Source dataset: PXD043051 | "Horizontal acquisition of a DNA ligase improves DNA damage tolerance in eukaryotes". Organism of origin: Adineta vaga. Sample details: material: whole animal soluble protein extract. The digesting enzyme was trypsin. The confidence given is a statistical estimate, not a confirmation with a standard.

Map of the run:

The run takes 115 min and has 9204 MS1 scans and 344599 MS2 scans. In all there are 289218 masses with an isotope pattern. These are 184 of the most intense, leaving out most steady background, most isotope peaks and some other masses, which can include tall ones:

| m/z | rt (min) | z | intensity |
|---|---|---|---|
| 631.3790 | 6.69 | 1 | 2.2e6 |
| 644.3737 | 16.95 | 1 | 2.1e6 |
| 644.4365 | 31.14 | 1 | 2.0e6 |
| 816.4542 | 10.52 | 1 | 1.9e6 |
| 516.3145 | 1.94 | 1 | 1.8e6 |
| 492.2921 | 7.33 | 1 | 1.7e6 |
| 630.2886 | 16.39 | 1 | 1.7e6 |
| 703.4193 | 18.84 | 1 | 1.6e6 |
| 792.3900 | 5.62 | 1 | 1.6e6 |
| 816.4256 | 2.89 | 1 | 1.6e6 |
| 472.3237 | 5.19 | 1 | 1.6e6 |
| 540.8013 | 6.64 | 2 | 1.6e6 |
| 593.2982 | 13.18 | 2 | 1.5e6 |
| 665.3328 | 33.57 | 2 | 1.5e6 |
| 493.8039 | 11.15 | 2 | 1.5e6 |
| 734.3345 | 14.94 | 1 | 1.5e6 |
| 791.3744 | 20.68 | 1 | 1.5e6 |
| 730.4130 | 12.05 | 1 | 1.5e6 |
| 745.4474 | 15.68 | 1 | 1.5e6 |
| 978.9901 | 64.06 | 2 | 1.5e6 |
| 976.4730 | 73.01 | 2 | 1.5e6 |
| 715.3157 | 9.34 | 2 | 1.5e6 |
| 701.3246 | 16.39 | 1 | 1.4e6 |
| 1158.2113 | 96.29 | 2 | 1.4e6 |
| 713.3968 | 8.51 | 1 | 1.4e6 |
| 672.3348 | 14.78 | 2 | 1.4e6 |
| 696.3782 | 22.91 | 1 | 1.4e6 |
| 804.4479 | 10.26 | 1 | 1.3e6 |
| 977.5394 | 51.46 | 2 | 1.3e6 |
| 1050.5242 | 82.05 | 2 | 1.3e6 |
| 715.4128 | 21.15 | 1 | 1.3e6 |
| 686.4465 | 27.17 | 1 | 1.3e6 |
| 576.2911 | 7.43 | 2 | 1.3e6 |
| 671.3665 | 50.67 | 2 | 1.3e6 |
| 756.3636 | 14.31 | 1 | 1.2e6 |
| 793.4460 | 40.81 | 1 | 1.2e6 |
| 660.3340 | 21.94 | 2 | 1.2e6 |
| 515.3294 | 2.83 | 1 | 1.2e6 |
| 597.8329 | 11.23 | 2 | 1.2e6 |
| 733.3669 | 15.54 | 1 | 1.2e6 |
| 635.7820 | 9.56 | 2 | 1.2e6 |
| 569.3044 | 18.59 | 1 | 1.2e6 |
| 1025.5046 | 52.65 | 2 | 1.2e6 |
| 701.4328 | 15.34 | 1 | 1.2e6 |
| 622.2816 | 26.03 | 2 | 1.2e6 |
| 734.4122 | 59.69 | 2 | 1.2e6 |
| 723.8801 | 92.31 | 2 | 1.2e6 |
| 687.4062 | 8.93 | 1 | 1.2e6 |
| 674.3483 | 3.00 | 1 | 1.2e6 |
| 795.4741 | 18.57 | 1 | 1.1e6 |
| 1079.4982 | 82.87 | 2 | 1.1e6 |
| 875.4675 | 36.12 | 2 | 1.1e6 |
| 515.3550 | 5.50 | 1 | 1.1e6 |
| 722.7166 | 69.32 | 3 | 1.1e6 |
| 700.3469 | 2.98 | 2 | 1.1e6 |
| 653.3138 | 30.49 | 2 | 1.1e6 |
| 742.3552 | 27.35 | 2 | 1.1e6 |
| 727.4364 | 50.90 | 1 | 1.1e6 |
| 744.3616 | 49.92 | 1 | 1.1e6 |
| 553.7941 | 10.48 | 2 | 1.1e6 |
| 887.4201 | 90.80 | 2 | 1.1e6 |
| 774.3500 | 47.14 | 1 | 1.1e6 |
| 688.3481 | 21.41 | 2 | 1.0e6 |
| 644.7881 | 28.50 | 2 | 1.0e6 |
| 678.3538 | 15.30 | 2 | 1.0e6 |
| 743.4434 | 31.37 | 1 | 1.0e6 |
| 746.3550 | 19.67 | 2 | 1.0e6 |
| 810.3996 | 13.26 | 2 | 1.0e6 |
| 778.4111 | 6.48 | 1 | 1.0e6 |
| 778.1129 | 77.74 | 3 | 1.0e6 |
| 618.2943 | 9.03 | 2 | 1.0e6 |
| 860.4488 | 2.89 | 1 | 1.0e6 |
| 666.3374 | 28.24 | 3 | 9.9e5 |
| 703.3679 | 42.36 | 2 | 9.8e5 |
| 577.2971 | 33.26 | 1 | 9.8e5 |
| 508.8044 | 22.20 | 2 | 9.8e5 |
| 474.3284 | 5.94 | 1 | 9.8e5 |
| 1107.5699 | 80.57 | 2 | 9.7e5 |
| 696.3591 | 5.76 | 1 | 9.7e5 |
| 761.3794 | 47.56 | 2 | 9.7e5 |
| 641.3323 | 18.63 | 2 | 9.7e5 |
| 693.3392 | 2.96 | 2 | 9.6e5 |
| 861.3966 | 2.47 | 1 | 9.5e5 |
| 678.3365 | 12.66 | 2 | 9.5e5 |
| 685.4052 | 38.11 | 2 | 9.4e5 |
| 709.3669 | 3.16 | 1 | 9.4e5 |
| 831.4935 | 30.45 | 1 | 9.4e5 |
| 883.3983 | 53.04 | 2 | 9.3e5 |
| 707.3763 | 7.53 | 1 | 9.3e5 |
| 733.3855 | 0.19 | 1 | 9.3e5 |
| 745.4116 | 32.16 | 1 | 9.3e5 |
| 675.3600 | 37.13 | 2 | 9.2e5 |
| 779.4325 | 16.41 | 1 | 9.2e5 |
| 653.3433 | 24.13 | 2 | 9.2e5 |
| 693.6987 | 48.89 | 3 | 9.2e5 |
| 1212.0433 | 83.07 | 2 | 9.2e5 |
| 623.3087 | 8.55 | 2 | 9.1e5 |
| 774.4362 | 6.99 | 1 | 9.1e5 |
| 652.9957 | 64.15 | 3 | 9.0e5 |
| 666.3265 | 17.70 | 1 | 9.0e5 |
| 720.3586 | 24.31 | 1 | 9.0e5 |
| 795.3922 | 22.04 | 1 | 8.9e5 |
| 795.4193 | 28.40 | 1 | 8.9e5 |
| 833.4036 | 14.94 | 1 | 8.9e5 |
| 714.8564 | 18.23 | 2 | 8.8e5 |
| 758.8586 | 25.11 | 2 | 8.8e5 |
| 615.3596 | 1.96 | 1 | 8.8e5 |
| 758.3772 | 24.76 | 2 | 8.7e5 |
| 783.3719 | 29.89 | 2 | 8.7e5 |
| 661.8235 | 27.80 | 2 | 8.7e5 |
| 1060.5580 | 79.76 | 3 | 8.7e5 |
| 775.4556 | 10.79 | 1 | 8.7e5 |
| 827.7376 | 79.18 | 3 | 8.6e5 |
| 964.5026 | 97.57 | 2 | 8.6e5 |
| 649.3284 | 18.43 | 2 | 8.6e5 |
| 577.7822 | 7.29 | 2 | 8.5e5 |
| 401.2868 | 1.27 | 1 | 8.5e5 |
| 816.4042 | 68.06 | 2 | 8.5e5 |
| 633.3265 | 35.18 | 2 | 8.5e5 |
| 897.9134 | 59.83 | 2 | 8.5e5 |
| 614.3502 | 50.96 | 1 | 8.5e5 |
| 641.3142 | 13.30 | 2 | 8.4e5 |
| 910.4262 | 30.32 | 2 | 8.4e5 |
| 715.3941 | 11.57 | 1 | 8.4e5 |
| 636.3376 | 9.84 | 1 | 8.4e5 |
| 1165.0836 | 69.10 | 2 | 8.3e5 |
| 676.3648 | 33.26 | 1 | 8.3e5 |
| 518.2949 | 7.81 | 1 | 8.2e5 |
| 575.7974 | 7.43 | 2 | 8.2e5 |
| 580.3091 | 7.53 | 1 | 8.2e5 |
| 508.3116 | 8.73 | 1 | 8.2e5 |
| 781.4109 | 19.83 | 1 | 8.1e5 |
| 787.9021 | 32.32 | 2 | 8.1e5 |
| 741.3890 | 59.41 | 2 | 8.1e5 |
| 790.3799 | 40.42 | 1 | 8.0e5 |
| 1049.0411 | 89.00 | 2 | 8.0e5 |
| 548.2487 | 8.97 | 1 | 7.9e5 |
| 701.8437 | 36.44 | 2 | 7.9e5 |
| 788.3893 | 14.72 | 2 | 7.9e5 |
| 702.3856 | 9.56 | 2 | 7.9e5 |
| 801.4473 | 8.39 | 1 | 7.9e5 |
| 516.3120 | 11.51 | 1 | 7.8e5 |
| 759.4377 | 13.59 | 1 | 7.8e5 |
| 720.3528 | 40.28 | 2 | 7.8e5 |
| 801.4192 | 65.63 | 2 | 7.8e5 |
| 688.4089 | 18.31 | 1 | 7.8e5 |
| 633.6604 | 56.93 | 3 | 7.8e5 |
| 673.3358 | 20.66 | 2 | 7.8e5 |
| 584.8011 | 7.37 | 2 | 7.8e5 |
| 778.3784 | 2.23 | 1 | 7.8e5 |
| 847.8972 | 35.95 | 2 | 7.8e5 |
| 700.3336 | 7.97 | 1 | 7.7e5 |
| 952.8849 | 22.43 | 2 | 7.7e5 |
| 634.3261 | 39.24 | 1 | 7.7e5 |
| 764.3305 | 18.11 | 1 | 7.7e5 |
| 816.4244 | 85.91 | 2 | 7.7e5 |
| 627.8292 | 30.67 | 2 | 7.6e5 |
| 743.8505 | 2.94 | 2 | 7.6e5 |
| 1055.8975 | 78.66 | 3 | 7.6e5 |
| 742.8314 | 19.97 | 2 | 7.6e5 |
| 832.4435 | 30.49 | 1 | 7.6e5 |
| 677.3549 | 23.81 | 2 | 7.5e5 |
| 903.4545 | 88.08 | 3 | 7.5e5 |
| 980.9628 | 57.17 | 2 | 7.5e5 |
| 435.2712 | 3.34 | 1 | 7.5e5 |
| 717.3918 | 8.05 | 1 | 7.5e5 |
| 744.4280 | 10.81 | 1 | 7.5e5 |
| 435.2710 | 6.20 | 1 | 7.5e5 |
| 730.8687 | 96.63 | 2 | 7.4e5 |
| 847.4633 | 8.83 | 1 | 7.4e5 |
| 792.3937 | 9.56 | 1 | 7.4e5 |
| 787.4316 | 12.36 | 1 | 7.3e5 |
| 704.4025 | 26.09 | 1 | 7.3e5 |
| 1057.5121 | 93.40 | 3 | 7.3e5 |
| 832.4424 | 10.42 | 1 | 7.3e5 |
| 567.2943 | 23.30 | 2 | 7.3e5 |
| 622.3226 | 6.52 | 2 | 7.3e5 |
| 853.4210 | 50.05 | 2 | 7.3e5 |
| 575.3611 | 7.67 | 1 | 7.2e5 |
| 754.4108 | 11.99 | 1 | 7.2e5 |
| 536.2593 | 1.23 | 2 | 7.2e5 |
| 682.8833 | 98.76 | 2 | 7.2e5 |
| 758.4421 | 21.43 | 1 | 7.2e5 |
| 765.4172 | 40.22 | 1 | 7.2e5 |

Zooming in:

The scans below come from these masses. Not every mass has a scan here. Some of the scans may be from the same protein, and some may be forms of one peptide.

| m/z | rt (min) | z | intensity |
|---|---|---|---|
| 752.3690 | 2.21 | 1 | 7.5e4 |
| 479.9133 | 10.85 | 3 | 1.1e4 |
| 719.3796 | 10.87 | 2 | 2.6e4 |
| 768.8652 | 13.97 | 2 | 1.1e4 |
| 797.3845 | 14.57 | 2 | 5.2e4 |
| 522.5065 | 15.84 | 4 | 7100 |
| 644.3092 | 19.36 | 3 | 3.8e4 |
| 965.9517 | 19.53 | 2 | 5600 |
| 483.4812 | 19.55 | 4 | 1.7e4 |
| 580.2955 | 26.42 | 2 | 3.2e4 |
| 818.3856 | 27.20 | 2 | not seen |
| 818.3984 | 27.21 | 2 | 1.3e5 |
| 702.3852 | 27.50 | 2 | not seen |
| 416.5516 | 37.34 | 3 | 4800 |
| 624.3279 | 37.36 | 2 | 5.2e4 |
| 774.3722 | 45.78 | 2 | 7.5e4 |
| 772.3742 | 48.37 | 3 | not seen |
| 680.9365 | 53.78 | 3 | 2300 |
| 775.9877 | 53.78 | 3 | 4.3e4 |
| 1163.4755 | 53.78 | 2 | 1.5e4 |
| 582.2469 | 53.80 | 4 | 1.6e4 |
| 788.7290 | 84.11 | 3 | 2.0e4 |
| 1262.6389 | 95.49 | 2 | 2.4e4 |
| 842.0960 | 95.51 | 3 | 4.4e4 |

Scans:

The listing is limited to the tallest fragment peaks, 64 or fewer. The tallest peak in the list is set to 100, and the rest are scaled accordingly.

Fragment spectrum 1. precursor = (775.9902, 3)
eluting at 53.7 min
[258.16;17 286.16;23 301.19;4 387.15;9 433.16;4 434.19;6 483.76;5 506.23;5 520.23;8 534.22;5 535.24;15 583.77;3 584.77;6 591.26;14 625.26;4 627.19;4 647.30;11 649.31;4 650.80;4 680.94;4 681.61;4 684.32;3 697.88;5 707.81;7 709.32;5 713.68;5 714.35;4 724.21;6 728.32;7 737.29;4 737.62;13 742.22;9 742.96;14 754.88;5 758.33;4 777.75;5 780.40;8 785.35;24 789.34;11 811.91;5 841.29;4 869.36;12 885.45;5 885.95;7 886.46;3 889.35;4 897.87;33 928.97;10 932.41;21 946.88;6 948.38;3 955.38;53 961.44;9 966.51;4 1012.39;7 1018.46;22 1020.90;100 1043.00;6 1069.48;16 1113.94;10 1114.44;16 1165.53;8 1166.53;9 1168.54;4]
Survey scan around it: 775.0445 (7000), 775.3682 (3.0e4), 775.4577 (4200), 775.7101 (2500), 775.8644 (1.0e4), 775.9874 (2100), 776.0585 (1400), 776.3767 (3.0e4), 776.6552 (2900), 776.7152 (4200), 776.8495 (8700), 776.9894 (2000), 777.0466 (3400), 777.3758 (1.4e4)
Peptide matches: {"VWMDGC[Carbamidomethyl]YDMVHFGHANAC[Carbamidomethyl]R": "confident, 99%"}
Fragment assignments: 1020.90 [y17 2+] | 955.38 [y16 2+] | 897.87 [y15 2+] | 785.35 [y7] | 286.16 [b2] | 932.41 [y8] | 258.16 [a2] | 1069.48 [y9] | 1114.44 [y18 2+ M+1] | 535.24 [y9 2+] | 742.96 [y18 3+] | 869.36 [y14 2+] | 789.34 [y13 2+] | 1113.94 [y18 2+] | 520.23 [y4] | 728.32 [y6] | 707.81 [y12 2+] | 1012.39 [y17-NH3 2+] | 584.77 [y10 2+] | 946.88 [y16-NH3 2+] | 1168.54 [y10] | 680.94 [y17 3+] | 433.16 [internal WMD] | 889.35 [y15-NH3 2+]

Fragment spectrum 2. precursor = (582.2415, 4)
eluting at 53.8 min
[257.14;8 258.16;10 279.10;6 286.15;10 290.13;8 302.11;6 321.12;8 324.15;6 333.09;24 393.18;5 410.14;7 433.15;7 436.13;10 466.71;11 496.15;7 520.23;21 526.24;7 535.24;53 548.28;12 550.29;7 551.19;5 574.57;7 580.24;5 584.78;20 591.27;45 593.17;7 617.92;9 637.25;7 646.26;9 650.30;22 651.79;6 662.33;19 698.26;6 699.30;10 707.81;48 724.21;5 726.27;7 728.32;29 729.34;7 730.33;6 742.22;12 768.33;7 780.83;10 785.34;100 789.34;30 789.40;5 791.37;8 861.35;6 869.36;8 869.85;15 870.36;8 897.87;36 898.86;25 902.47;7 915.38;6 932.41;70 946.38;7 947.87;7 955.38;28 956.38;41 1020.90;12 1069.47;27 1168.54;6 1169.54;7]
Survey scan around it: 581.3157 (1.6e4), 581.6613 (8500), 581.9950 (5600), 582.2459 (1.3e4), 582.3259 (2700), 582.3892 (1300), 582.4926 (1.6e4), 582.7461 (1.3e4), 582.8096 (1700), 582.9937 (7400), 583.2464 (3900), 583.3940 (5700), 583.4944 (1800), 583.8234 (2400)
Same neutral mass as scan 1, at another charge and at about the same time. Shared peaks include scan 1's y10, y10 2+, y12 2+, y13 2+, y14 2+, y15 2+, y16 2+ and y17 2+.
Peptide matches: {"VWMDGC[Carbamidomethyl]YDMVHFGHANAC[Carbamidomethyl]R": "confident, 99%"}
Fragment assignments: 785.34 [y7] | 932.41 [y8] | 535.24 [y9 2+] | 707.81 [y12 2+] | 591.27 [y5] | 897.87 [y15 2+] | 789.34 [y13 2+] | 728.32 [y6] | 955.38 [y16 2+] | 1069.47 [y9] | 333.09 [internal DGC[Carbamidomethyl]] | 650.30 [y11 2+] | 520.23 [y4] | 584.78 [y10 2+] | 1020.90 [y17 2+] | 466.71 [y8 2+] | 286.15 [b2] | 780.83 [y13-NH3 2+] | 699.30 [y12-NH3 2+] | 258.16 [a2] | 869.36 [y14 2+] | 637.25 [y16 3+] | 768.33 [y7-NH3] | 433.15 [internal WMD] | 1169.54 [y10 M+1] | 946.38 [y16-H2O 2+] | 496.15 [internal DGC[Carbamidomethyl]Y] | 410.14 [internal YDM] | 1168.54 [y10] | 279.10 [internal YD] | 915.38 [y8-NH3] | 393.18 [y7 2+]

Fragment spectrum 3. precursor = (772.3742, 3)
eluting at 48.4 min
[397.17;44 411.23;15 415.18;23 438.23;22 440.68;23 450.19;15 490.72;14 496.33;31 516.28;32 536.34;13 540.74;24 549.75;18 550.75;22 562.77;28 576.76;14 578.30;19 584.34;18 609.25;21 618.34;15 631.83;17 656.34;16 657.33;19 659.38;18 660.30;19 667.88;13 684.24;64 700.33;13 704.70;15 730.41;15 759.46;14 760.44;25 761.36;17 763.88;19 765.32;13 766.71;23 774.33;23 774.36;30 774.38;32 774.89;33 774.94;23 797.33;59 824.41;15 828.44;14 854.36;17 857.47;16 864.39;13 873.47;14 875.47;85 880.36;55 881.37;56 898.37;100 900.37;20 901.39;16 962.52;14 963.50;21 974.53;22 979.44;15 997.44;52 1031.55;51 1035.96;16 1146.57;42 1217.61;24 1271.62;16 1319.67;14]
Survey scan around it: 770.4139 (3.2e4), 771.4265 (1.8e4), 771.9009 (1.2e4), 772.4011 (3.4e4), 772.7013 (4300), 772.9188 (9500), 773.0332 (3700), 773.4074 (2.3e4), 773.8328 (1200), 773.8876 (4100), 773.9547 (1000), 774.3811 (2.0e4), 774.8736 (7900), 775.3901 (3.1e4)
Peptide matches: {"C[Carbamidomethyl]VHGDDITVTADGVDTYHIVK": "confident, 99%"}
Fragment assignments: 898.37 [b8] | 875.47 [y7] | 684.24 [b6] | 797.33 [b7] | 881.37 [b8-H2O M+1] | 880.36 [b8-H2O] | 997.44 [b9] | 1031.55 [y9] | 397.17 [b3] | 1146.57 [y10] | 516.28 [y9 2+] | 496.33 [y4] | 760.44 [y6] | 1217.61 [y11] | 540.74 [b10-H2O 2+] | 766.71 [precursor-NH3 3+] | 440.68 [b8-H2O 2+] | 438.23 [y7 2+] | 974.53 [y8] | 549.75 [b10 2+] | 659.38 [y5] | 901.39 [b17-H2O 2+] | 857.47 [y7-H2O] | 979.44 [b9-H2O]

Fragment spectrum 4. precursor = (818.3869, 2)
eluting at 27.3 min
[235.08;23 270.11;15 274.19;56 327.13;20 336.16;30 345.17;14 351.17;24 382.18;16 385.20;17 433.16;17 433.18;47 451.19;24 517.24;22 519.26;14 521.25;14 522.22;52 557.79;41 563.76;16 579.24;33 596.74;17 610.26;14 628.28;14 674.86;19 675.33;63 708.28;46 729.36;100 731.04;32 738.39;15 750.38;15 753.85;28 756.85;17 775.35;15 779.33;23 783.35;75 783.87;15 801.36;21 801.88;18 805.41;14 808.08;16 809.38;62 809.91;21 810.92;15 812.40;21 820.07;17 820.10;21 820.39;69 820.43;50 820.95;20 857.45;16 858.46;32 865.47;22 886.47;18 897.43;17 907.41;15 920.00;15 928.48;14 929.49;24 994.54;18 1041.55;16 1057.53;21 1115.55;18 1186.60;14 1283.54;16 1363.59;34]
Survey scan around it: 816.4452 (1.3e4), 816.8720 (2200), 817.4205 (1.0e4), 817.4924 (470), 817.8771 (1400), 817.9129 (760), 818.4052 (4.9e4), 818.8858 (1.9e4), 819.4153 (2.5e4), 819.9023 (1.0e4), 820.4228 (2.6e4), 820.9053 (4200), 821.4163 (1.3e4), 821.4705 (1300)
Peptide matches: {"[Acetyl]-GTSYAGEAKPDQDVR": "confident, 99%"}
Fragment assignments: 729.36 [y6] | 809.38 [precursor-H2O 2+] | 274.19 [y2] | 522.22 [b5] | 433.18 [b4-H2O] | 708.28 [b7] | 557.79 [y10 2+] | 579.24 [b6] | 451.19 [b4] | 779.33 [b8] | 1057.53 [y9] | 857.45 [y7] | 907.41 [b9] | 270.11 [b3-H2O] | 928.48 [y8]

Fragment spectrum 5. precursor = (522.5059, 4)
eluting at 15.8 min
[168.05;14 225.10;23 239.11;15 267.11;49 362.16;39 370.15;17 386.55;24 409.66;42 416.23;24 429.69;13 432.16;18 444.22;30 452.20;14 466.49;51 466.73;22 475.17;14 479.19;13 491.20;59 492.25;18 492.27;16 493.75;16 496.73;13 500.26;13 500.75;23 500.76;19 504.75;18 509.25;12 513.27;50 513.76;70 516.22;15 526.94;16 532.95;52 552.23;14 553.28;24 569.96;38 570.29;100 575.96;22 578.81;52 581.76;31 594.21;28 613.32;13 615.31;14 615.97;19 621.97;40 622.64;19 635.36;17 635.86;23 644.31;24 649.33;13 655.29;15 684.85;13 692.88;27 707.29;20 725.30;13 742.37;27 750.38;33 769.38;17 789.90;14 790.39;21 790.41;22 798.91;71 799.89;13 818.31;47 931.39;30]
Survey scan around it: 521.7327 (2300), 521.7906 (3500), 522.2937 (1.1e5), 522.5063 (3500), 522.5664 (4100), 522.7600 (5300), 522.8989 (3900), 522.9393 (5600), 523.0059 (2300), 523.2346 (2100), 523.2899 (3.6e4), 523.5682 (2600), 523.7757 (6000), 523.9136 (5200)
Peptide matches: {"SHHEPDDILPDRENTRR": "confident, 99%"}
Fragment assignments: 570.29 [y9-NH3 2+] | 798.91 [y13 2+] | 513.76 [y8-NH3 2+] | 491.20 [b4] | 578.81 [y9 2+] | 532.95 [y13 3+] | 466.49 [y15 4+] | 513.27 [y8-H2O 2+] | 267.11 [internal HE] | 818.31 [b7] | 409.66 [b7 2+] | 362.16 [b3] | 750.38 [y12 2+] | 931.39 [b8] | 692.88 [y11 2+] | 416.23 [y6 2+] | 635.86 [y10 2+ M+1] | 225.10 [b2] | 500.75 [y16 4+] | 466.73 [y15 4+ M+1] | 575.96 [y14 3+] | 790.39 [y13-NH3 2+] | 635.36 [y10 2+] | 239.11 [internal HE-CO] | 789.90 [y13-H2O 2+] | 479.19 [internal HEPD]

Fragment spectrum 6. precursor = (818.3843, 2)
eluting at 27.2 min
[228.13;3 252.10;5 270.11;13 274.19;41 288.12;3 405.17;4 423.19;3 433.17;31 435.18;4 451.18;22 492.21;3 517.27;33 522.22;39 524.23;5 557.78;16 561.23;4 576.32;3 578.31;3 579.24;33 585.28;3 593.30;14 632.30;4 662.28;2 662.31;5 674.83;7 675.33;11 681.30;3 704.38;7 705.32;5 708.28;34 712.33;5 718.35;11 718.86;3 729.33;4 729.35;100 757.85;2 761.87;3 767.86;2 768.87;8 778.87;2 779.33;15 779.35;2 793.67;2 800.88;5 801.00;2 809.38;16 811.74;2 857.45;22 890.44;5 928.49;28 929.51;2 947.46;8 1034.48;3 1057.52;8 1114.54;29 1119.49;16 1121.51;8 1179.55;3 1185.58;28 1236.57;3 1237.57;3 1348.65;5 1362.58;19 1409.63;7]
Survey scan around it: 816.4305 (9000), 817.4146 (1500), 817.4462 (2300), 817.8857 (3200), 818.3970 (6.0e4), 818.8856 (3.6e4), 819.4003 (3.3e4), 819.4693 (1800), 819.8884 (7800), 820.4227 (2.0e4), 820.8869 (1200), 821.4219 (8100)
The same precursor as scan 4 and at about the same time. Shared peaks include scan 4's b7, b8, y2, y6, y7, y8, y9 and y10 2+.
Peptide matches: {"[Acetyl]-GTSYAGEAKPDQDVR": "confident, 99%"}
Fragment assignments: 729.35 [y6] | 274.19 [y2] | 522.22 [b5] | 708.28 [b7] | 517.27 [y4] | 579.24 [b6] | 433.17 [b4-H2O] | 1114.54 [y10] | 928.49 [y8] | 1185.58 [y11] | 857.45 [y7] | 451.18 [b4] | 1362.58 [b13] | 1119.49 [b11] | 557.78 [y10 2+] | 809.38 [precursor-H2O 2+] | 779.33 [b8] | 593.30 [y11 2+] | 270.11 [b3-H2O] | 675.33 [y12 2+ M+1] | 718.35 [y13 2+] | 1057.52 [y9] | 768.87 [y14 2+] | 674.83 [y12 2+] | 712.33 [y6-NH3] | 1348.65 [y12] | 561.23 [b6-H2O] | 632.30 [y5] | 288.12 [b3] | 423.19 [a4]

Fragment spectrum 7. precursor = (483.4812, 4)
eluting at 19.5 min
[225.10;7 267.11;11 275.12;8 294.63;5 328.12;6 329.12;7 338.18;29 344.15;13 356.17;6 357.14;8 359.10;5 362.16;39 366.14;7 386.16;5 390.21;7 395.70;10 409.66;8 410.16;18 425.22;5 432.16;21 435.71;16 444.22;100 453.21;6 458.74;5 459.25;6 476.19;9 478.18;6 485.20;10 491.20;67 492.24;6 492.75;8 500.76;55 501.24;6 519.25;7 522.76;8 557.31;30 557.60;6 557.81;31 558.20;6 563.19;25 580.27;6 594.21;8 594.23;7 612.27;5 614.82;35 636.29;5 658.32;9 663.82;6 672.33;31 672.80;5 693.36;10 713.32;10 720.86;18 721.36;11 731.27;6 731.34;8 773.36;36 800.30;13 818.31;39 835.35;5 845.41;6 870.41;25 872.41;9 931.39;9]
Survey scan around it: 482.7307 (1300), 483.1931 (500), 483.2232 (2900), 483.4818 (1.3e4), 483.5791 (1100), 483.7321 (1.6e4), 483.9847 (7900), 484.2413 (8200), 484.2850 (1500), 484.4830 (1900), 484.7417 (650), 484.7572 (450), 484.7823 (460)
Compared with scan 5, the neutral mass is about 156.10 Da lighter. The peaks in common include scan 5's b2, b3, b4, b7, b7 2+ and b8. Moved by the same mass, divided by the ion's charge: that scan's y6 2+ to 338.18 (y5 2+ here), y9 2+ to 500.76 (y8 2+ here), y10 2+ to 557.31 (y9 2+ here), y11 2+ to 614.82 (y10 2+ here), y12 2+ to 672.33 (y11 2+ here).
Peptide matches: {"SHHEPDDILPDRENTR": "confident, 99%"}
Fragment assignments: 444.22 [y7 2+] | 491.20 [b4] | 500.76 [y8 2+] | 818.31 [b7] | 362.16 [b3] | 773.36 [y6-NH3] | 614.82 [y10 2+] | 672.33 [y11 2+] | 557.81 [y9 2+ M+1] | 557.31 [y9 2+] | 338.18 [y5 2+] | 870.41 [y7-NH3] | 720.86 [y12 2+] | 435.71 [y7-NH3 2+] | 800.30 [b7-H2O] | 344.15 [b3-H2O] | 267.11 [internal HE] | 713.32 [internal PDRENT] | 395.70 [y6 2+] | 931.39 [b8] | 658.32 [y5-NH3] | 409.66 [b7 2+] | 225.10 [b2] | 390.21 [y3] | 519.25 [y4] | 501.24 [y4-H2O] | 328.12 [internal PDD] | 663.82 [y11-NH3 2+] | 492.24 [y8-NH3 2+] | 612.27 [internal PDREN] | 294.63 [b5 2+]

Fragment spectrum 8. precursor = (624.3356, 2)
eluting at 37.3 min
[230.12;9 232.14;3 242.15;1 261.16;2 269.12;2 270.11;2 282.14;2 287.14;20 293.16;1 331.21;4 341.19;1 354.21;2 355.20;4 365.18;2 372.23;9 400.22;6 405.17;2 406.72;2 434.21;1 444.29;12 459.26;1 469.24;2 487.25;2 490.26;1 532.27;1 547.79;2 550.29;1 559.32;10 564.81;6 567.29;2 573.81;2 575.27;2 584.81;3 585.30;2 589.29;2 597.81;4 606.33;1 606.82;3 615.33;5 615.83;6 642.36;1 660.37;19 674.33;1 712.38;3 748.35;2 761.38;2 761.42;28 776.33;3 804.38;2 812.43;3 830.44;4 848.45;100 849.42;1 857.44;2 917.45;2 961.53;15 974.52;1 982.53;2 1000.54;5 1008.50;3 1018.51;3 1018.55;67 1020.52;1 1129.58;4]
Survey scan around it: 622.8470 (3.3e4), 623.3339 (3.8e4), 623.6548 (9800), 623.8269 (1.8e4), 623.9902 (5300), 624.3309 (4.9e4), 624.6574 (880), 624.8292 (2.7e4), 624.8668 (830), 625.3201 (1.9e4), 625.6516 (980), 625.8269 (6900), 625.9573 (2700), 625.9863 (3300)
Peptide matches: {"TQGISTTDLVGR": "confident, 99%"}
Fragment assignments: 848.45 [y8] | 1018.55 [y10] | 761.42 [y7] | 287.14 [b3] | 660.37 [y6] | 961.53 [y9] | 444.29 [y4] | 559.32 [y5] | 230.12 [b2] | 372.23 [a4] | 564.81 [y11-H2O 2+] | 615.83 [precursor-NH3 2+] | 400.22 [b4] | 615.33 [precursor-H2O 2+] | 1000.54 [y10-H2O] | 331.21 [y3] | 830.44 [y8-H2O] | 1129.58 [y11-NH3] | 232.14 [y2] | 804.38 [b8] | 469.24 [b5-H2O] | 573.81 [y11 2+] | 270.11 [b3-NH3] | 487.25 [b5] | 269.12 [b3-H2O] | 917.45 [b9] | 459.26 [a5] | 642.36 [y6-H2O]

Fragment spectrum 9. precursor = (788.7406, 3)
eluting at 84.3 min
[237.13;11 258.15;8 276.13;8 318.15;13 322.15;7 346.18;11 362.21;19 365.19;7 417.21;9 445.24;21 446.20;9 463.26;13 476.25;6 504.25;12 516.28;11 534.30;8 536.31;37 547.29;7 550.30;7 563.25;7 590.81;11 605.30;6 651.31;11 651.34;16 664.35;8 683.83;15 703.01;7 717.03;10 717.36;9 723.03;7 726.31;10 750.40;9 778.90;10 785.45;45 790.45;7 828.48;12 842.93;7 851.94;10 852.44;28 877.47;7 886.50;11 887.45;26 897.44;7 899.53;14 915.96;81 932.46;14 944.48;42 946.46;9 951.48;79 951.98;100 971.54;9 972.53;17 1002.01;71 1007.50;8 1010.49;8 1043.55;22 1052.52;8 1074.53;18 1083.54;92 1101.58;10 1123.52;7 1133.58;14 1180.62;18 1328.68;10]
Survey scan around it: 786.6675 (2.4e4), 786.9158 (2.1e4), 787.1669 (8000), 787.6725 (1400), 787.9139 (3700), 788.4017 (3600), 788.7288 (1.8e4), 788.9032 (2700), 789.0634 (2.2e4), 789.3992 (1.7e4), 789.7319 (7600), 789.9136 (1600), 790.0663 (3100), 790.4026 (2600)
Peptide matches: {"VVYTAGAFDLFHVGHVDFLEK": "confident, 99%"}
Fragment assignments: 951.98 [y17 2+ M+1] | 1083.54 [y19 2+] | 915.96 [y16 2+] | 951.48 [y17 2+] | 1002.01 [y18 2+] | 944.48 [y8] | 536.31 [y4] | 887.45 [y7] | 1043.55 [y9] | 445.24 [b4-H2O] | 362.21 [b3] | 1180.62 [y10] | 1074.53 [y19-H2O 2+] | 651.34 [y5] | 463.26 [b4] | 516.28 [b5-H2O] | 590.81 [y10 2+] | 851.94 [y14 2+] | 750.40 [y6] | 276.13 [internal GAF] | 258.15 [y2-H2O] | 534.30 [b5] | 664.35 [y11 2+] | 842.93 [y14-H2O 2+]

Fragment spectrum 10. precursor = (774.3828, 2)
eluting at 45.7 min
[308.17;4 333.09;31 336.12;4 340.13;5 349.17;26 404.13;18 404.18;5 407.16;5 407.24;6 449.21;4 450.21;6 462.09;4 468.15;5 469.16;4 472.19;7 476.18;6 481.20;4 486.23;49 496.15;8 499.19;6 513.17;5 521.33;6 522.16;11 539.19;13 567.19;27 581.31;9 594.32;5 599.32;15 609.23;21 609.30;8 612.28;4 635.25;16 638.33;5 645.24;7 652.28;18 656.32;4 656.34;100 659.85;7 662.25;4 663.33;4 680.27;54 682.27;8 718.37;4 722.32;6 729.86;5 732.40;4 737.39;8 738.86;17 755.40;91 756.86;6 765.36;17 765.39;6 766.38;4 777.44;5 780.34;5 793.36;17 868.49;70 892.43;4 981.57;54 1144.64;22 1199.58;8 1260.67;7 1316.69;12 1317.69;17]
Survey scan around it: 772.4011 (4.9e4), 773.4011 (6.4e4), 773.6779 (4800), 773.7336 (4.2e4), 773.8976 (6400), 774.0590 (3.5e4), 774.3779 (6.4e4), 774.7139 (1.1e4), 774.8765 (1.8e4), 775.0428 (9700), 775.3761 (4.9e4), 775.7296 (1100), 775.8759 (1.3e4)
Peptide matches: unknown

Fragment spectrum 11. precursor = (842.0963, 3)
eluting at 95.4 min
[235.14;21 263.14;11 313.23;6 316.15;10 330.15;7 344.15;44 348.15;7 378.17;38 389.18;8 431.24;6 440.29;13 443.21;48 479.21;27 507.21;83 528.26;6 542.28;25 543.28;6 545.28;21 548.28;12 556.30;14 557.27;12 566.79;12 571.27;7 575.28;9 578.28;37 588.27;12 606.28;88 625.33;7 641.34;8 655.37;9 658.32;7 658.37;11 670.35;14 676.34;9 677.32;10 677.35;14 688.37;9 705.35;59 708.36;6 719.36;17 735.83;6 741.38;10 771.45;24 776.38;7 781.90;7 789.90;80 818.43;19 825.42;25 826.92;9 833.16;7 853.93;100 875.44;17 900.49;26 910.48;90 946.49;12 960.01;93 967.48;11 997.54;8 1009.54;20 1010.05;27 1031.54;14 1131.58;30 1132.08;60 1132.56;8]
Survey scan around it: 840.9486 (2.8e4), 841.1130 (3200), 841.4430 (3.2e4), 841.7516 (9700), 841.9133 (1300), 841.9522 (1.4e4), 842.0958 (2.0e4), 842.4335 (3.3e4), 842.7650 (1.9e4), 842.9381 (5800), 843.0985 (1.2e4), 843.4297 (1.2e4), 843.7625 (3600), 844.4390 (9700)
Peptide matches: {"YVDEVVIGAPYSVTMELINHFK": "confident, 99%"}
Fragment assignments: 853.93 [y15 2+] | 960.01 [y17 2+] | 910.48 [y16 2+] | 606.28 [b5] | 507.21 [b4] | 789.90 [y13 2+] | 1132.08 [y20 2+ M+1] | 705.35 [b6] | 443.21 [internal VDEV] | 344.15 [internal VDE] | 378.17 [b3] | 578.28 [a5] | 1131.58 [y20 2+] | 1010.05 [y18 2+ M+1] | 479.21 [a4] | 900.49 [y7] | 825.42 [y14 2+] | 771.45 [y6] | 235.14 [a2] | 545.28 [y4] | 1009.54 [y18 2+] | 818.43 [b7] | 875.44 [b8] | 677.35 [a6] | 1031.54 [y8] | 566.79 [y9 2+] | 588.27 [b5-H2O] | 946.49 [b9] | 548.28 [internal PYSVT] | 658.37 [y5] | 263.14 [b2] | 741.38 [y12 2+] | 641.34 [y5-NH3] | 389.18 [internal GAPY] | 330.15 [internal PYS-H2O] | 348.15 [internal PYS] | 528.26 [y4-NH3] | 431.24 [y3]

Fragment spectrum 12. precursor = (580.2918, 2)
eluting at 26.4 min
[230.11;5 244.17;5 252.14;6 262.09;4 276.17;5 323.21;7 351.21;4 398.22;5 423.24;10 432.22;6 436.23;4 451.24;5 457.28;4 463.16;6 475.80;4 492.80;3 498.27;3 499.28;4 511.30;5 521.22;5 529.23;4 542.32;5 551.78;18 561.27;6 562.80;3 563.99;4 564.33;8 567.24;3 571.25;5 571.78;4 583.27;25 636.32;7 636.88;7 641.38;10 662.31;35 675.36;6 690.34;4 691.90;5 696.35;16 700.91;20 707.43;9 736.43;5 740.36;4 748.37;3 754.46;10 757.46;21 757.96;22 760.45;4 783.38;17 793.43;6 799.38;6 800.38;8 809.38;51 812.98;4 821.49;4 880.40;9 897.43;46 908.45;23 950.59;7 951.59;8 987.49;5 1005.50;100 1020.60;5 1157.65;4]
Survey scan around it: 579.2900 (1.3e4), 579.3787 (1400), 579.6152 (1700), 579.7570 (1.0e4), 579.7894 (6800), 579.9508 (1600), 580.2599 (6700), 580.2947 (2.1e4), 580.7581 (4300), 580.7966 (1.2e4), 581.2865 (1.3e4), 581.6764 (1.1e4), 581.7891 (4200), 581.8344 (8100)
Peptide matches: {"GPPVFTEQER": "confident, 99%"}
Fragment assignments: 1005.50 [y8] | 809.38 [y6] | 662.31 [y5] | 908.45 [y7] | 551.78 [y9 2+] | 252.14 [b3] | 561.27 [y4] | 432.22 [y3] | 987.49 [y8-H2O] | 571.78 [precursor-NH3 2+] | 498.27 [b5]

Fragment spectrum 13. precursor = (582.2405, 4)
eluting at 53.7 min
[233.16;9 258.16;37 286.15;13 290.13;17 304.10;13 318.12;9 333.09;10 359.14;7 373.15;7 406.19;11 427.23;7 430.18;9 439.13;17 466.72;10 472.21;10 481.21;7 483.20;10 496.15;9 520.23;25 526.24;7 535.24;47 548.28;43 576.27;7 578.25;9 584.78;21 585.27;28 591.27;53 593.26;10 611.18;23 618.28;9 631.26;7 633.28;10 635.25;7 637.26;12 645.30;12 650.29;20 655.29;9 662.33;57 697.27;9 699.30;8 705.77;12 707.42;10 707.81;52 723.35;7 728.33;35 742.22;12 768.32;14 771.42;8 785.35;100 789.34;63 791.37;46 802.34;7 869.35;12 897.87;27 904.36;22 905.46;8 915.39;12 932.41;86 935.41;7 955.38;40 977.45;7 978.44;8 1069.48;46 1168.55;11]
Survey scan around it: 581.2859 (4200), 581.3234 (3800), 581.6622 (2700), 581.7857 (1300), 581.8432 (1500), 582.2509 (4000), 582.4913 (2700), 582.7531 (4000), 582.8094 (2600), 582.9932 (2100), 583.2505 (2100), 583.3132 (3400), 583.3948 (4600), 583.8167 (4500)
Same precursor as scan 2 and at about the same time. Shared peaks include scan 2's y10 2+, y11 2+, y12 2+, y13 2+, y14 2+, y15 2+, y16 2+ and y16 3+.
Peptide matches: {"VWMDGC[Carbamidomethyl]YDMVHFGHANAC[Carbamidomethyl]R": "confident, 99%"}
Fragment assignments: 785.35 [y7] | 932.41 [y8] | 789.34 [y13 2+] | 591.27 [y5] | 707.81 [y12 2+] | 535.24 [y9 2+] | 1069.48 [y9] | 955.38 [y16 2+] | 258.16 [a2] | 728.33 [y6] | 585.27 [y10 2+ M+1] | 897.87 [y15 2+] | 520.23 [y4] | 584.78 [y10 2+] | 650.29 [y11 2+] | 439.13 [internal C[Carbamidomethyl]YD] | 768.32 [y7-NH3] | 304.10 [internal MDG] | 286.15 [b2] | 915.39 [y8-NH3] | 637.26 [y16 3+] | 869.35 [y14 2+] | 1168.55 [y10] | 406.19 [y3] | 483.20 [internal DMVH] | 472.21 [y12 3+] | 333.09 [internal DGC[Carbamidomethyl]] | 466.72 [y8 2+] | 318.12 [y2-NH3] | 496.15 [internal DGC[Carbamidomethyl]Y] | 699.30 [y12-NH3 2+] | 576.27 [y10-NH3 2+]

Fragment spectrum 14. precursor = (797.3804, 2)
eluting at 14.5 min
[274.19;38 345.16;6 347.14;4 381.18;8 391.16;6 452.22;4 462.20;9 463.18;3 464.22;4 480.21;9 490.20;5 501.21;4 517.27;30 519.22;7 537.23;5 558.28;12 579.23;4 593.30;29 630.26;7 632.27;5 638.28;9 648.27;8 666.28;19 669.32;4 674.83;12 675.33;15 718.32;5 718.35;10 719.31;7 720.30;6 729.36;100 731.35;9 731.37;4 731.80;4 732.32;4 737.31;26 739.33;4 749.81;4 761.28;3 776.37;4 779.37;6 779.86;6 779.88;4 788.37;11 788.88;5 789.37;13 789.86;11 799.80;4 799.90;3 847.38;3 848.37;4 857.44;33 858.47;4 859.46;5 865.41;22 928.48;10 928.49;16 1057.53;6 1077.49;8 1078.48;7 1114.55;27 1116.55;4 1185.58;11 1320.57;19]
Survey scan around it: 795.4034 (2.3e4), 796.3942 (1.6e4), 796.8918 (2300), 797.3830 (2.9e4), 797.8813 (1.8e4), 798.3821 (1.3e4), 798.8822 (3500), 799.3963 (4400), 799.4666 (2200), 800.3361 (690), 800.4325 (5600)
Relative to scan 6, the neutral mass is about 42.01 Da lighter. Shared peaks include that scan's y7, y8, y9, y10, y11, y11 2+, y12 2+ and y13 2+. Moved by the same mass: that scan's b5 to 480.21, b6 to 537.23, b7 to 666.28, b8 to 737.31, b11 to 1077.49.
Peptide matches: {"GTSYAGEAKPDQDVR": "confident, 99%"}
Fragment assignments: 729.36 [y6] | 274.19 [y2] | 857.44 [y7] | 517.27 [y4] | 593.30 [y11 2+] | 1114.55 [y10] | 737.31 [b8] | 865.41 [b9] | 666.28 [b7] | 1320.57 [b13] | 928.49 [y8] | 675.33 [y12 2+ M+1] | 674.83 [y12 2+] | 1185.58 [y11] | 788.37 [precursor-H2O 2+] | 718.35 [y13 2+] | 638.28 [a7] | 462.20 [b5-H2O] | 480.21 [b5] | 648.27 [b7-H2O] | 1077.49 [b11] | 519.22 [b6-H2O] | 719.31 [b8-H2O] | 1057.53 [y9] | 391.16 [b4-H2O] | 537.23 [b6] | 848.37 [b9-NH3]

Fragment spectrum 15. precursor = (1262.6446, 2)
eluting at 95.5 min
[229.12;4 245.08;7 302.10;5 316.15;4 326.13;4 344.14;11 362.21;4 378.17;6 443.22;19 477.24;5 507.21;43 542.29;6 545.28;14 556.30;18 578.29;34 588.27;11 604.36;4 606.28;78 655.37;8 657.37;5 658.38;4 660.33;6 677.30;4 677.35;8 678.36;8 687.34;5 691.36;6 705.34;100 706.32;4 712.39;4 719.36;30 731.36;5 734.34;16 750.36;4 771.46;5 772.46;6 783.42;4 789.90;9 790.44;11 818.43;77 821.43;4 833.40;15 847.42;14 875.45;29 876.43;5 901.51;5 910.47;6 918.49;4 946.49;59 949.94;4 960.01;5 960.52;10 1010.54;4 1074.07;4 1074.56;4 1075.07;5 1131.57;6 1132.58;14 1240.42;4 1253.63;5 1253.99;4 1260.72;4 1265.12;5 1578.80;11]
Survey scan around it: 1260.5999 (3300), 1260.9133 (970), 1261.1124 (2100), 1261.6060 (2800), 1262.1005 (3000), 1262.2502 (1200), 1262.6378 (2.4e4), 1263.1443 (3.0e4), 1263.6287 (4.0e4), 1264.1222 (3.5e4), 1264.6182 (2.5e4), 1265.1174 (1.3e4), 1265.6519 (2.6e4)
Same neutral mass as scan 11, in a different charge state and at about the same time. The peaks in common include that scan's b8, b9, y4, y6, y13 2+, y16 2+, y17 2+ and y20 2+.
Peptide matches: {"YVDEVVIGAPYSVTMELINHFK": "confident, 99%"}
Fragment assignments: 705.34 [b6] | 606.28 [b5] | 818.43 [b7] | 946.49 [b9] | 507.21 [b4] | 875.45 [b8] | 1132.58 [y9] | 545.28 [y4] | 588.27 [b5-H2O] | 1578.80 [y13] | 344.14 [internal VDE] | 960.52 [y17 2+ M+1] | 789.90 [y13 2+] | 677.35 [a6] | 245.08 [internal DE] | 910.47 [y16 2+] | 1131.57 [y20 2+] | 771.46 [y6] | 1253.63 [precursor-H2O 2+] | 960.01 [y17 2+] | 687.34 [b6-H2O] | 229.12 [internal EV] | 918.49 [a9] | 1074.07 [y19 2+] | 326.13 [internal VDE-H2O]

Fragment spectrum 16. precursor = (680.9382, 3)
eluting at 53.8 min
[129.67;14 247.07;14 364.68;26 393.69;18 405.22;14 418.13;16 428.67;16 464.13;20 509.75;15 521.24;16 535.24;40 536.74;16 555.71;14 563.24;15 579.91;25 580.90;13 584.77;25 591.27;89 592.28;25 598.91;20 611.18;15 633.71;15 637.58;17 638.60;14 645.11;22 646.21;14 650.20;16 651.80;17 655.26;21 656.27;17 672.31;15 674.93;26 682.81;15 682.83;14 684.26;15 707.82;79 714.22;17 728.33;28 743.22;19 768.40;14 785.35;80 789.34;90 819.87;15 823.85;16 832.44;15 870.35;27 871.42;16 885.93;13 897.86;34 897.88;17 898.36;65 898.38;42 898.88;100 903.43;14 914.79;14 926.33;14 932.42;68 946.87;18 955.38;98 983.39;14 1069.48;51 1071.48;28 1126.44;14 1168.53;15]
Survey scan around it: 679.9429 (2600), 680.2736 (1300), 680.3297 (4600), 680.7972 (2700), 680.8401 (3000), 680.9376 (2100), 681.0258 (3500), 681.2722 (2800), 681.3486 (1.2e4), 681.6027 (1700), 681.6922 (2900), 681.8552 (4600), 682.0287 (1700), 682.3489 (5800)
Against scan 13, this peptide measures about 285.14 Da lighter. The two peak together, so the shorter may have broken off the longer in the ion source. The peaks in common include that scan's y9, y9 2+, y10, y10 2+, y12 2+, y13 2+, y15 2+ and y16 2+.
Peptide matches: {"MDGC[Carbamidomethyl]YDMVHFGHANAC[Carbamidomethyl]R": "confident, 99%"}
Fragment assignments: 955.38 [y16 2+] | 789.34 [y13 2+] | 591.27 [y5] | 785.35 [y7] | 707.82 [y12 2+] | 932.42 [y8] | 898.36 [y15 2+ M+1] | 1069.48 [y9] | 535.24 [y9 2+] | 897.86 [y15 2+] | 728.33 [y6] | 674.93 [precursor-H2O 3+] | 579.91 [y14 3+] | 584.77 [y10 2+] | 464.13 [b4] | 946.87 [y16-NH3 2+] | 1168.53 [y10]

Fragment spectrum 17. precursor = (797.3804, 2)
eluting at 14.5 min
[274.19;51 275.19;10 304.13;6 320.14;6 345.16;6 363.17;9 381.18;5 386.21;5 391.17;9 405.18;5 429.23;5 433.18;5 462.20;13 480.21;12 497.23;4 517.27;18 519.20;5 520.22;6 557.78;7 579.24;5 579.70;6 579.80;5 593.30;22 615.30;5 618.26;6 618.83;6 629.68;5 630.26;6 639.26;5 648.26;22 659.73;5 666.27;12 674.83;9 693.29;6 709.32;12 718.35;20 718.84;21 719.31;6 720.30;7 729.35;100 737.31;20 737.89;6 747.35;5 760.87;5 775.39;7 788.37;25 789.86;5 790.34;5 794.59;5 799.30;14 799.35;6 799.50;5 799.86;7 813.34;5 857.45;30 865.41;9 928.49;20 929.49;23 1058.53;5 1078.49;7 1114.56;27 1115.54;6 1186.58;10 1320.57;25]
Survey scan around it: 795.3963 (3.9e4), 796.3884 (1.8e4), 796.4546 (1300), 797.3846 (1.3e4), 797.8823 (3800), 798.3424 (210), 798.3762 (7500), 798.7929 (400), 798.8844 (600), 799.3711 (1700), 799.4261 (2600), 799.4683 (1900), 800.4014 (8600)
The same precursor as scan 14 and at about the same time. The peaks in common include scan 14's y4, y6, y7, y8, y10, y11 2+, y12 2+ and y13 2+.
Peptide matches: {"GTSYAGEAKPDQDVR": "confident, 99%"}
Fragment assignments: 729.35 [y6] | 274.19 [y2] | 857.45 [y7] | 1114.56 [y10] | 788.37 [precursor-H2O 2+] | 1320.57 [b13] | 929.49 [y8 M+1] | 593.30 [y11 2+] | 648.26 [b7-H2O] | 718.84 [y13 2+ M+1] | 737.31 [b8] | 928.49 [y8] | 718.35 [y13 2+] | 517.27 [y4] | 462.20 [b5-H2O] | 480.21 [b5] | 709.32 [a8] | 666.27 [b7] | 865.41 [b9] | 674.83 [y12 2+] | 391.17 [b4-H2O] | 557.78 [y10 2+] | 429.23 [y7 2+]

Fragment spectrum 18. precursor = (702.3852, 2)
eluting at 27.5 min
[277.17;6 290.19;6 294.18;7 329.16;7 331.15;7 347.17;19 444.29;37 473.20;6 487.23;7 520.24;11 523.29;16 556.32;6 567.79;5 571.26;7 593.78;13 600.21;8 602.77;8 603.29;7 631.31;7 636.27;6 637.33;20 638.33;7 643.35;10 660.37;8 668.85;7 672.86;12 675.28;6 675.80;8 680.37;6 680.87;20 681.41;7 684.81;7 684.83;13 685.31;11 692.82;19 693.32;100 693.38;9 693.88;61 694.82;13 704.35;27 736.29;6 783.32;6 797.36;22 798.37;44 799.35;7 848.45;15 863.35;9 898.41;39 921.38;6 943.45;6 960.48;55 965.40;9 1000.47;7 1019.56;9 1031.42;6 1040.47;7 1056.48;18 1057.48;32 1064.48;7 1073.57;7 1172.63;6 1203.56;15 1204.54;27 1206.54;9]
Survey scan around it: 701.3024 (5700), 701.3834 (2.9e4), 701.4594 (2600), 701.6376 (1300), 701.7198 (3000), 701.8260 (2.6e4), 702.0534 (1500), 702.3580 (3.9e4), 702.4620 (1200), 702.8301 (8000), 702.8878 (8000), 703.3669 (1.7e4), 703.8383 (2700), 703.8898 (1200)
Compared with scan 8, this peptide measures about 156.10 Da heavier. The peaks in common include scan 8's y4, y6 and y8. Moved by the same mass: scan 8's b4 to 556.32 (b5 here), b5 to 643.35 (b6 here), b8 to 960.48 (b9 here), b9 to 1073.57 (b10 here).
Peptide matches: {"RTQGISTTDLVGR": "confident, 99%"}
Fragment assignments: 693.88 [precursor-NH3 2+] | 960.48 [b9] | 444.29 [y4] | 848.45 [y8] | 643.35 [b6] | 693.38 [precursor-H2O 2+] | 660.37 [y6] | 1073.57 [b10] | 1172.63 [b11] | 556.32 [b5] | 943.45 [b9-NH3]

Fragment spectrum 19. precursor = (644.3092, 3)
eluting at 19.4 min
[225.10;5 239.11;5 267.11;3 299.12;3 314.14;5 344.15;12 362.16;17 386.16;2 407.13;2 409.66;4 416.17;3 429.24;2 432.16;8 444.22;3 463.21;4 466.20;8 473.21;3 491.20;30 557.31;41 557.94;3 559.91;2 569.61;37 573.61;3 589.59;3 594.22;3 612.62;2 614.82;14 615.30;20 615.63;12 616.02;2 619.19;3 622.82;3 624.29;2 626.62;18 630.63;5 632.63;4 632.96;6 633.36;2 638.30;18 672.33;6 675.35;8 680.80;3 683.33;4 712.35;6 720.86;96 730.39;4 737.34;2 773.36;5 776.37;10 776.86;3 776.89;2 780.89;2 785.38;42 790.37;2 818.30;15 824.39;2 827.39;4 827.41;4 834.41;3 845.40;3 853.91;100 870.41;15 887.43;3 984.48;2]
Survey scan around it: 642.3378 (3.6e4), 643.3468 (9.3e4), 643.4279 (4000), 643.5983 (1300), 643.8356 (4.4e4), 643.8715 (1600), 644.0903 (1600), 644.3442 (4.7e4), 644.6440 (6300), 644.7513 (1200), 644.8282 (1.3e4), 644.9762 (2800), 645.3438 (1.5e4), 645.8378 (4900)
The same neutral mass as scan 7, at another charge and at about the same time. Recurring here: scan 7's b4, b7, b7 2+, y7 2+, y9 2+, y10 2+, y11 2+ and y12 2+.
Peptide matches: {"SHHEPDDILPDRENTR": "confident, 99%"}
Fragment assignments: 853.91 [y14 2+] | 720.86 [y12 2+] | 785.38 [y13 2+] | 557.31 [y9 2+] | 569.61 [y14 3+] | 491.20 [b4] | 638.30 [precursor-H2O 3+] | 362.16 [b3] | 870.41 [y7-NH3] | 818.30 [b7] | 614.82 [y10 2+] | 344.15 [b3-H2O] | 776.37 [y13-H2O 2+] | 675.35 [y5] | 466.20 [b8 2+] | 672.33 [y11 2+] | 712.35 [y12-NH3 2+] | 773.36 [y6-NH3] | 239.11 [internal HE-CO] | 225.10 [b2] | 463.21 [a4] | 409.66 [b7 2+] | 845.40 [y14-NH3 2+] | 444.22 [y7 2+] | 887.43 [y7] | 267.11 [internal HE] | 776.86 [y13-NH3 2+] | 790.37 [y6]

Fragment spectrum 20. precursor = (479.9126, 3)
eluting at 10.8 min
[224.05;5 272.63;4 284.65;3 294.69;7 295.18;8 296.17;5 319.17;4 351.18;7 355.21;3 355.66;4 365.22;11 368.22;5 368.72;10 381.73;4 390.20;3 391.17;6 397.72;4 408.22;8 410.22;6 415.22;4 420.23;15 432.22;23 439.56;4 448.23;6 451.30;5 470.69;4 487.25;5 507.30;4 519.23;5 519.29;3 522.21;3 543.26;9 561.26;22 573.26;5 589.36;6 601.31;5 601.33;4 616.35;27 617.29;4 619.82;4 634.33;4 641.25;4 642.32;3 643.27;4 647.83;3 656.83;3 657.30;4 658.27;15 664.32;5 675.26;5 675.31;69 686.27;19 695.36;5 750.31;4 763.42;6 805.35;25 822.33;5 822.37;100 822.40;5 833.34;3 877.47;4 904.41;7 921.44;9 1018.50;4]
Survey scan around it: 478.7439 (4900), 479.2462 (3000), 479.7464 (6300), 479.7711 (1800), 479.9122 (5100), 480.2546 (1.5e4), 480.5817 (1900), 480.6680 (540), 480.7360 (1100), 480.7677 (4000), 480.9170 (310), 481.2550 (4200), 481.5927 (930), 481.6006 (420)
Peptide matches: {"HKGPPVFNEQER": "confident, 99%"}
Fragment assignments: 822.37 [y6] | 675.31 [y5] | 616.35 [b6] | 805.35 [y6-NH3] | 432.22 [y3] | 561.26 [y4] | 658.27 [y5-NH3] | 420.23 [b4] | 921.44 [y7] | 904.41 [y7-NH3] | 763.42 [b7] | 1018.50 [y8] | 657.30 [y5-H2O] | 877.47 [b8] | 642.32 [y11-NH3 2+]

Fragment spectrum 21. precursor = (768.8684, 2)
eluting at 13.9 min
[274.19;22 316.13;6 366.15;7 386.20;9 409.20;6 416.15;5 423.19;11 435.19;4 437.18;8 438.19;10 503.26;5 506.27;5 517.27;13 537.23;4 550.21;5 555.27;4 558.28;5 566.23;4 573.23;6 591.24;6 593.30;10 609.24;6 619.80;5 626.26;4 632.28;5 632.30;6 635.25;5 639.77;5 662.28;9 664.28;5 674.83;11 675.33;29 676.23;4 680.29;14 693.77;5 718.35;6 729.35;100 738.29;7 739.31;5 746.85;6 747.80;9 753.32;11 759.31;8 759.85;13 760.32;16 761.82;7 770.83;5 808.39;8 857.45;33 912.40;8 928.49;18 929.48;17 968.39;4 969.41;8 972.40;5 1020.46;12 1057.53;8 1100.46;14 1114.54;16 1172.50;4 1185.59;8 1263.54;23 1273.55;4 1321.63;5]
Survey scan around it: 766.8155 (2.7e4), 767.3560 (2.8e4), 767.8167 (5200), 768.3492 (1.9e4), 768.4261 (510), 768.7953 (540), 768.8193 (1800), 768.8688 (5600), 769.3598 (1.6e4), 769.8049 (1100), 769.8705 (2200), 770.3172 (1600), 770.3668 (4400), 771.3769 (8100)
Compared with scan 14, this peptide measures about 57.02 Da lighter. The peaks in common include that scan's y7, y8, y9, y10, y11, y11 2+, y12 2+ and y13 2+. Moved by the same mass: that scan's b5 to 423.19 (b4 here), b7 to 609.24 (b6 here), b8 to 680.29 (b7 here), b9 to 808.39 (b8 here), b11 to 1020.46 (b10 here).
Peptide matches: {"TSYAGEAKPDQDVR": "confident, 99%"}
Fragment assignments: 729.35 [y6] | 857.45 [y7] | 1263.54 [b12] | 274.19 [y2] | 928.49 [y8] | 1114.54 [y10] | 680.29 [b7] | 517.27 [y4] | 759.85 [precursor-H2O 2+] | 1020.46 [b10] | 674.83 [y12 2+] | 423.19 [b4] | 593.30 [y11 2+] | 386.20 [internal GEAK] | 662.28 [b7-H2O] | 1057.53 [y9] | 1185.59 [y11] | 808.39 [b8] | 718.35 [y13 2+] | 609.24 [b6] | 632.30 [y5] | 591.24 [b6-H2O] | 632.28 [b12 2+]

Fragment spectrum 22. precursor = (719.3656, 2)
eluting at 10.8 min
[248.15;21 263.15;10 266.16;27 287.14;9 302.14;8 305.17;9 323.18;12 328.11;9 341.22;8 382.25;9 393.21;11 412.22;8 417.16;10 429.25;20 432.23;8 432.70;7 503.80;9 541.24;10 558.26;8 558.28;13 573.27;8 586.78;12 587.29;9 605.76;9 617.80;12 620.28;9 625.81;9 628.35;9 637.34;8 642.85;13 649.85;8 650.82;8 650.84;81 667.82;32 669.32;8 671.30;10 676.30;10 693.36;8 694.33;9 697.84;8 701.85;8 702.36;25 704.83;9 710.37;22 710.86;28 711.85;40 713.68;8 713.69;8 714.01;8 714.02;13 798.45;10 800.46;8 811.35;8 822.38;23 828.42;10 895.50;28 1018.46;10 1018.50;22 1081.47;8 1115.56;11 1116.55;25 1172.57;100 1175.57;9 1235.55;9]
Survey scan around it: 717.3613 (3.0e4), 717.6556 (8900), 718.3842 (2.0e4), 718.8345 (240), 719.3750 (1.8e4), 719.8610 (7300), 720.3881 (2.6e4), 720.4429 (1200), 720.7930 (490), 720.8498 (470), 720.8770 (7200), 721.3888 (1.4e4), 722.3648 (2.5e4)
Same neutral mass as scan 20, in a different charge state and at about the same time. Recurring here: that scan's y3, y6 and y8.
Peptide matches: {"HKGPPVFNEQER": "confident, 99%"}
Fragment assignments: 1172.57 [y10] | 650.84 [y11 2+] | 710.86 [precursor-NH3 2+] | 266.16 [b2] | 1116.55 [b10-H2O] | 822.38 [y6] | 710.37 [precursor-H2O 2+] | 1018.50 [y8] | 248.15 [b2-H2O] | 558.28 [y9 2+] | 586.78 [y10 2+] | 323.18 [b3] | 1115.56 [y9] | 287.14 [y2-NH3] | 305.17 [b3-H2O] | 432.23 [y3]

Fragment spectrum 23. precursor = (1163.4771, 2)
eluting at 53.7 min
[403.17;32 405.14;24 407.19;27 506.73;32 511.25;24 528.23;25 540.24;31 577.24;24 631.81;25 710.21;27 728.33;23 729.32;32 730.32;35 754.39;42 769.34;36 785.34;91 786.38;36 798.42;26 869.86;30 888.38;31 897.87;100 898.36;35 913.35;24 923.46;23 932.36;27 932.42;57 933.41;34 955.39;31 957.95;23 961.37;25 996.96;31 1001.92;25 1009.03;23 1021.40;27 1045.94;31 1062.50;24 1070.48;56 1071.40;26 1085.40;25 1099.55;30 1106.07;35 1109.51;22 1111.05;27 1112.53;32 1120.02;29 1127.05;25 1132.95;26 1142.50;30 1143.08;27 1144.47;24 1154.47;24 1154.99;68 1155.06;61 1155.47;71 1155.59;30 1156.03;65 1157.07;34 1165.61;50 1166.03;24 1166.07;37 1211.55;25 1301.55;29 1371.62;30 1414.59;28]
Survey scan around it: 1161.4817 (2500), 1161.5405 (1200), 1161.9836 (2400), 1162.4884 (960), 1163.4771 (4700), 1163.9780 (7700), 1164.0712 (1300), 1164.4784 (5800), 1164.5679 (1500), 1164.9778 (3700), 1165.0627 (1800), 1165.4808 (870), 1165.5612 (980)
Same neutral mass as scan 2, in a different charge state and at about the same time. Shared peaks include scan 2's y6, y7, y8, y15 2+ and y16 2+.
Peptide matches: {"VWMDGC[Carbamidomethyl]YDMVHFGHANAC[Carbamidomethyl]R": "probable, 90%"}
Fragment assignments: 897.87 [y15 2+] | 785.34 [y7] | 932.42 [y8] | 955.39 [y16 2+] | 1154.47 [precursor-H2O 2+] | 728.33 [y6]

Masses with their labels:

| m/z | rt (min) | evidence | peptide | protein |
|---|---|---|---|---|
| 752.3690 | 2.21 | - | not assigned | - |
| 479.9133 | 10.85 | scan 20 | HKGPPVFNEQER | ethanolamine-phosphate cytidylyltransferase (A0A814YBQ3) |
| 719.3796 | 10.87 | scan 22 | HKGPPVFNEQER | ethanolamine-phosphate cytidylyltransferase (A0A814YBQ3) |
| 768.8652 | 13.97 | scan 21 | TSYAGEAKPDQDVR | ethanolamine-phosphate cytidylyltransferase (A0A814YBQ3) |
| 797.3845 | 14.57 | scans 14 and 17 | GTSYAGEAKPDQDVR | ethanolamine-phosphate cytidylyltransferase (A0A814YBQ3) |
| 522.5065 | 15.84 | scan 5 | SHHEPDDILPDRENTRR | ethanolamine-phosphate cytidylyltransferase (A0A814YBQ3) |
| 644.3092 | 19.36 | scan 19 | SHHEPDDILPDRENTR | ethanolamine-phosphate cytidylyltransferase (A0A814YBQ3) |
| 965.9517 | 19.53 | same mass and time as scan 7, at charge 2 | SHHEPDDILPDRENTR | ethanolamine-phosphate cytidylyltransferase (A0A814YBQ3) |
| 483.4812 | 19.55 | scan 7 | SHHEPDDILPDRENTR | ethanolamine-phosphate cytidylyltransferase (A0A814YBQ3) |
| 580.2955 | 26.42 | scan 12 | GPPVFTEQER | a variant or close relative of ethanolamine-phosphate cytidylyltransferase (A0A814YBQ3) |
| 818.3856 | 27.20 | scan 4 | [Acetyl]-GTSYAGEAKPDQDVR | ethanolamine-phosphate cytidylyltransferase (A0A814YBQ3) |
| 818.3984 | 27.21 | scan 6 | [Acetyl]-GTSYAGEAKPDQDVR | ethanolamine-phosphate cytidylyltransferase (A0A814YBQ3) |
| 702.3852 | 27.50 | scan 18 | RTQGISTTDLVGR | ethanolamine-phosphate cytidylyltransferase (A0A814YBQ3) |
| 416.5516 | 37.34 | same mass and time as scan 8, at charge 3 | TQGISTTDLVGR | ethanolamine-phosphate cytidylyltransferase (A0A814YBQ3) |
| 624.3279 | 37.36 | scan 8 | TQGISTTDLVGR | ethanolamine-phosphate cytidylyltransferase (A0A814YBQ3) |
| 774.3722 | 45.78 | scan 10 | not assigned | - |
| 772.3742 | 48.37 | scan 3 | C[Carbamidomethyl]VHGDDITVTADGVDTYHIVK | ethanolamine-phosphate cytidylyltransferase (A0A814YBQ3) |
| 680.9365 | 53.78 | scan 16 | MDGC[Carbamidomethyl]YDMVHFGHANAC[Carbamidomethyl]R | ethanolamine-phosphate cytidylyltransferase (A0A814YBQ3) |
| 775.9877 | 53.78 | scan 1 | VWMDGC[Carbamidomethyl]YDMVHFGHANAC[Carbamidomethyl]R | ethanolamine-phosphate cytidylyltransferase (A0A814YBQ3) |
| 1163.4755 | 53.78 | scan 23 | VWMDGC[Carbamidomethyl]YDMVHFGHANAC[Carbamidomethyl]R | ethanolamine-phosphate cytidylyltransferase (A0A814YBQ3) |
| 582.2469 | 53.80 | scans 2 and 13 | VWMDGC[Carbamidomethyl]YDMVHFGHANAC[Carbamidomethyl]R | ethanolamine-phosphate cytidylyltransferase (A0A814YBQ3) |
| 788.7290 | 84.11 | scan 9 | VVYTAGAFDLFHVGHVDFLEK | a variant or close relative of ethanolamine-phosphate cytidylyltransferase (A0A814YBQ3) |
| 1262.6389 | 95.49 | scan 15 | YVDEVVIGAPYSVTMELINHFK | a variant or close relative of ethanolamine-phosphate cytidylyltransferase (A0A814YBQ3) |
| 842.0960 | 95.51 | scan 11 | YVDEVVIGAPYSVTMELINHFK | a variant or close relative of ethanolamine-phosphate cytidylyltransferase (A0A814YBQ3) |

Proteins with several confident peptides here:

- Scans 1, 2, 3, 4, 5, 6, 7, 8, 9, 11, 12, 13, 14, 15, 16, 17, 18, 19, 20, 21, 22 and 23: 13 peptides of ethanolamine-phosphate cytidylyltransferase (EDS130_LOCUS16954, A0A814YBQ3, Adineta ricciae) or of its close relatives.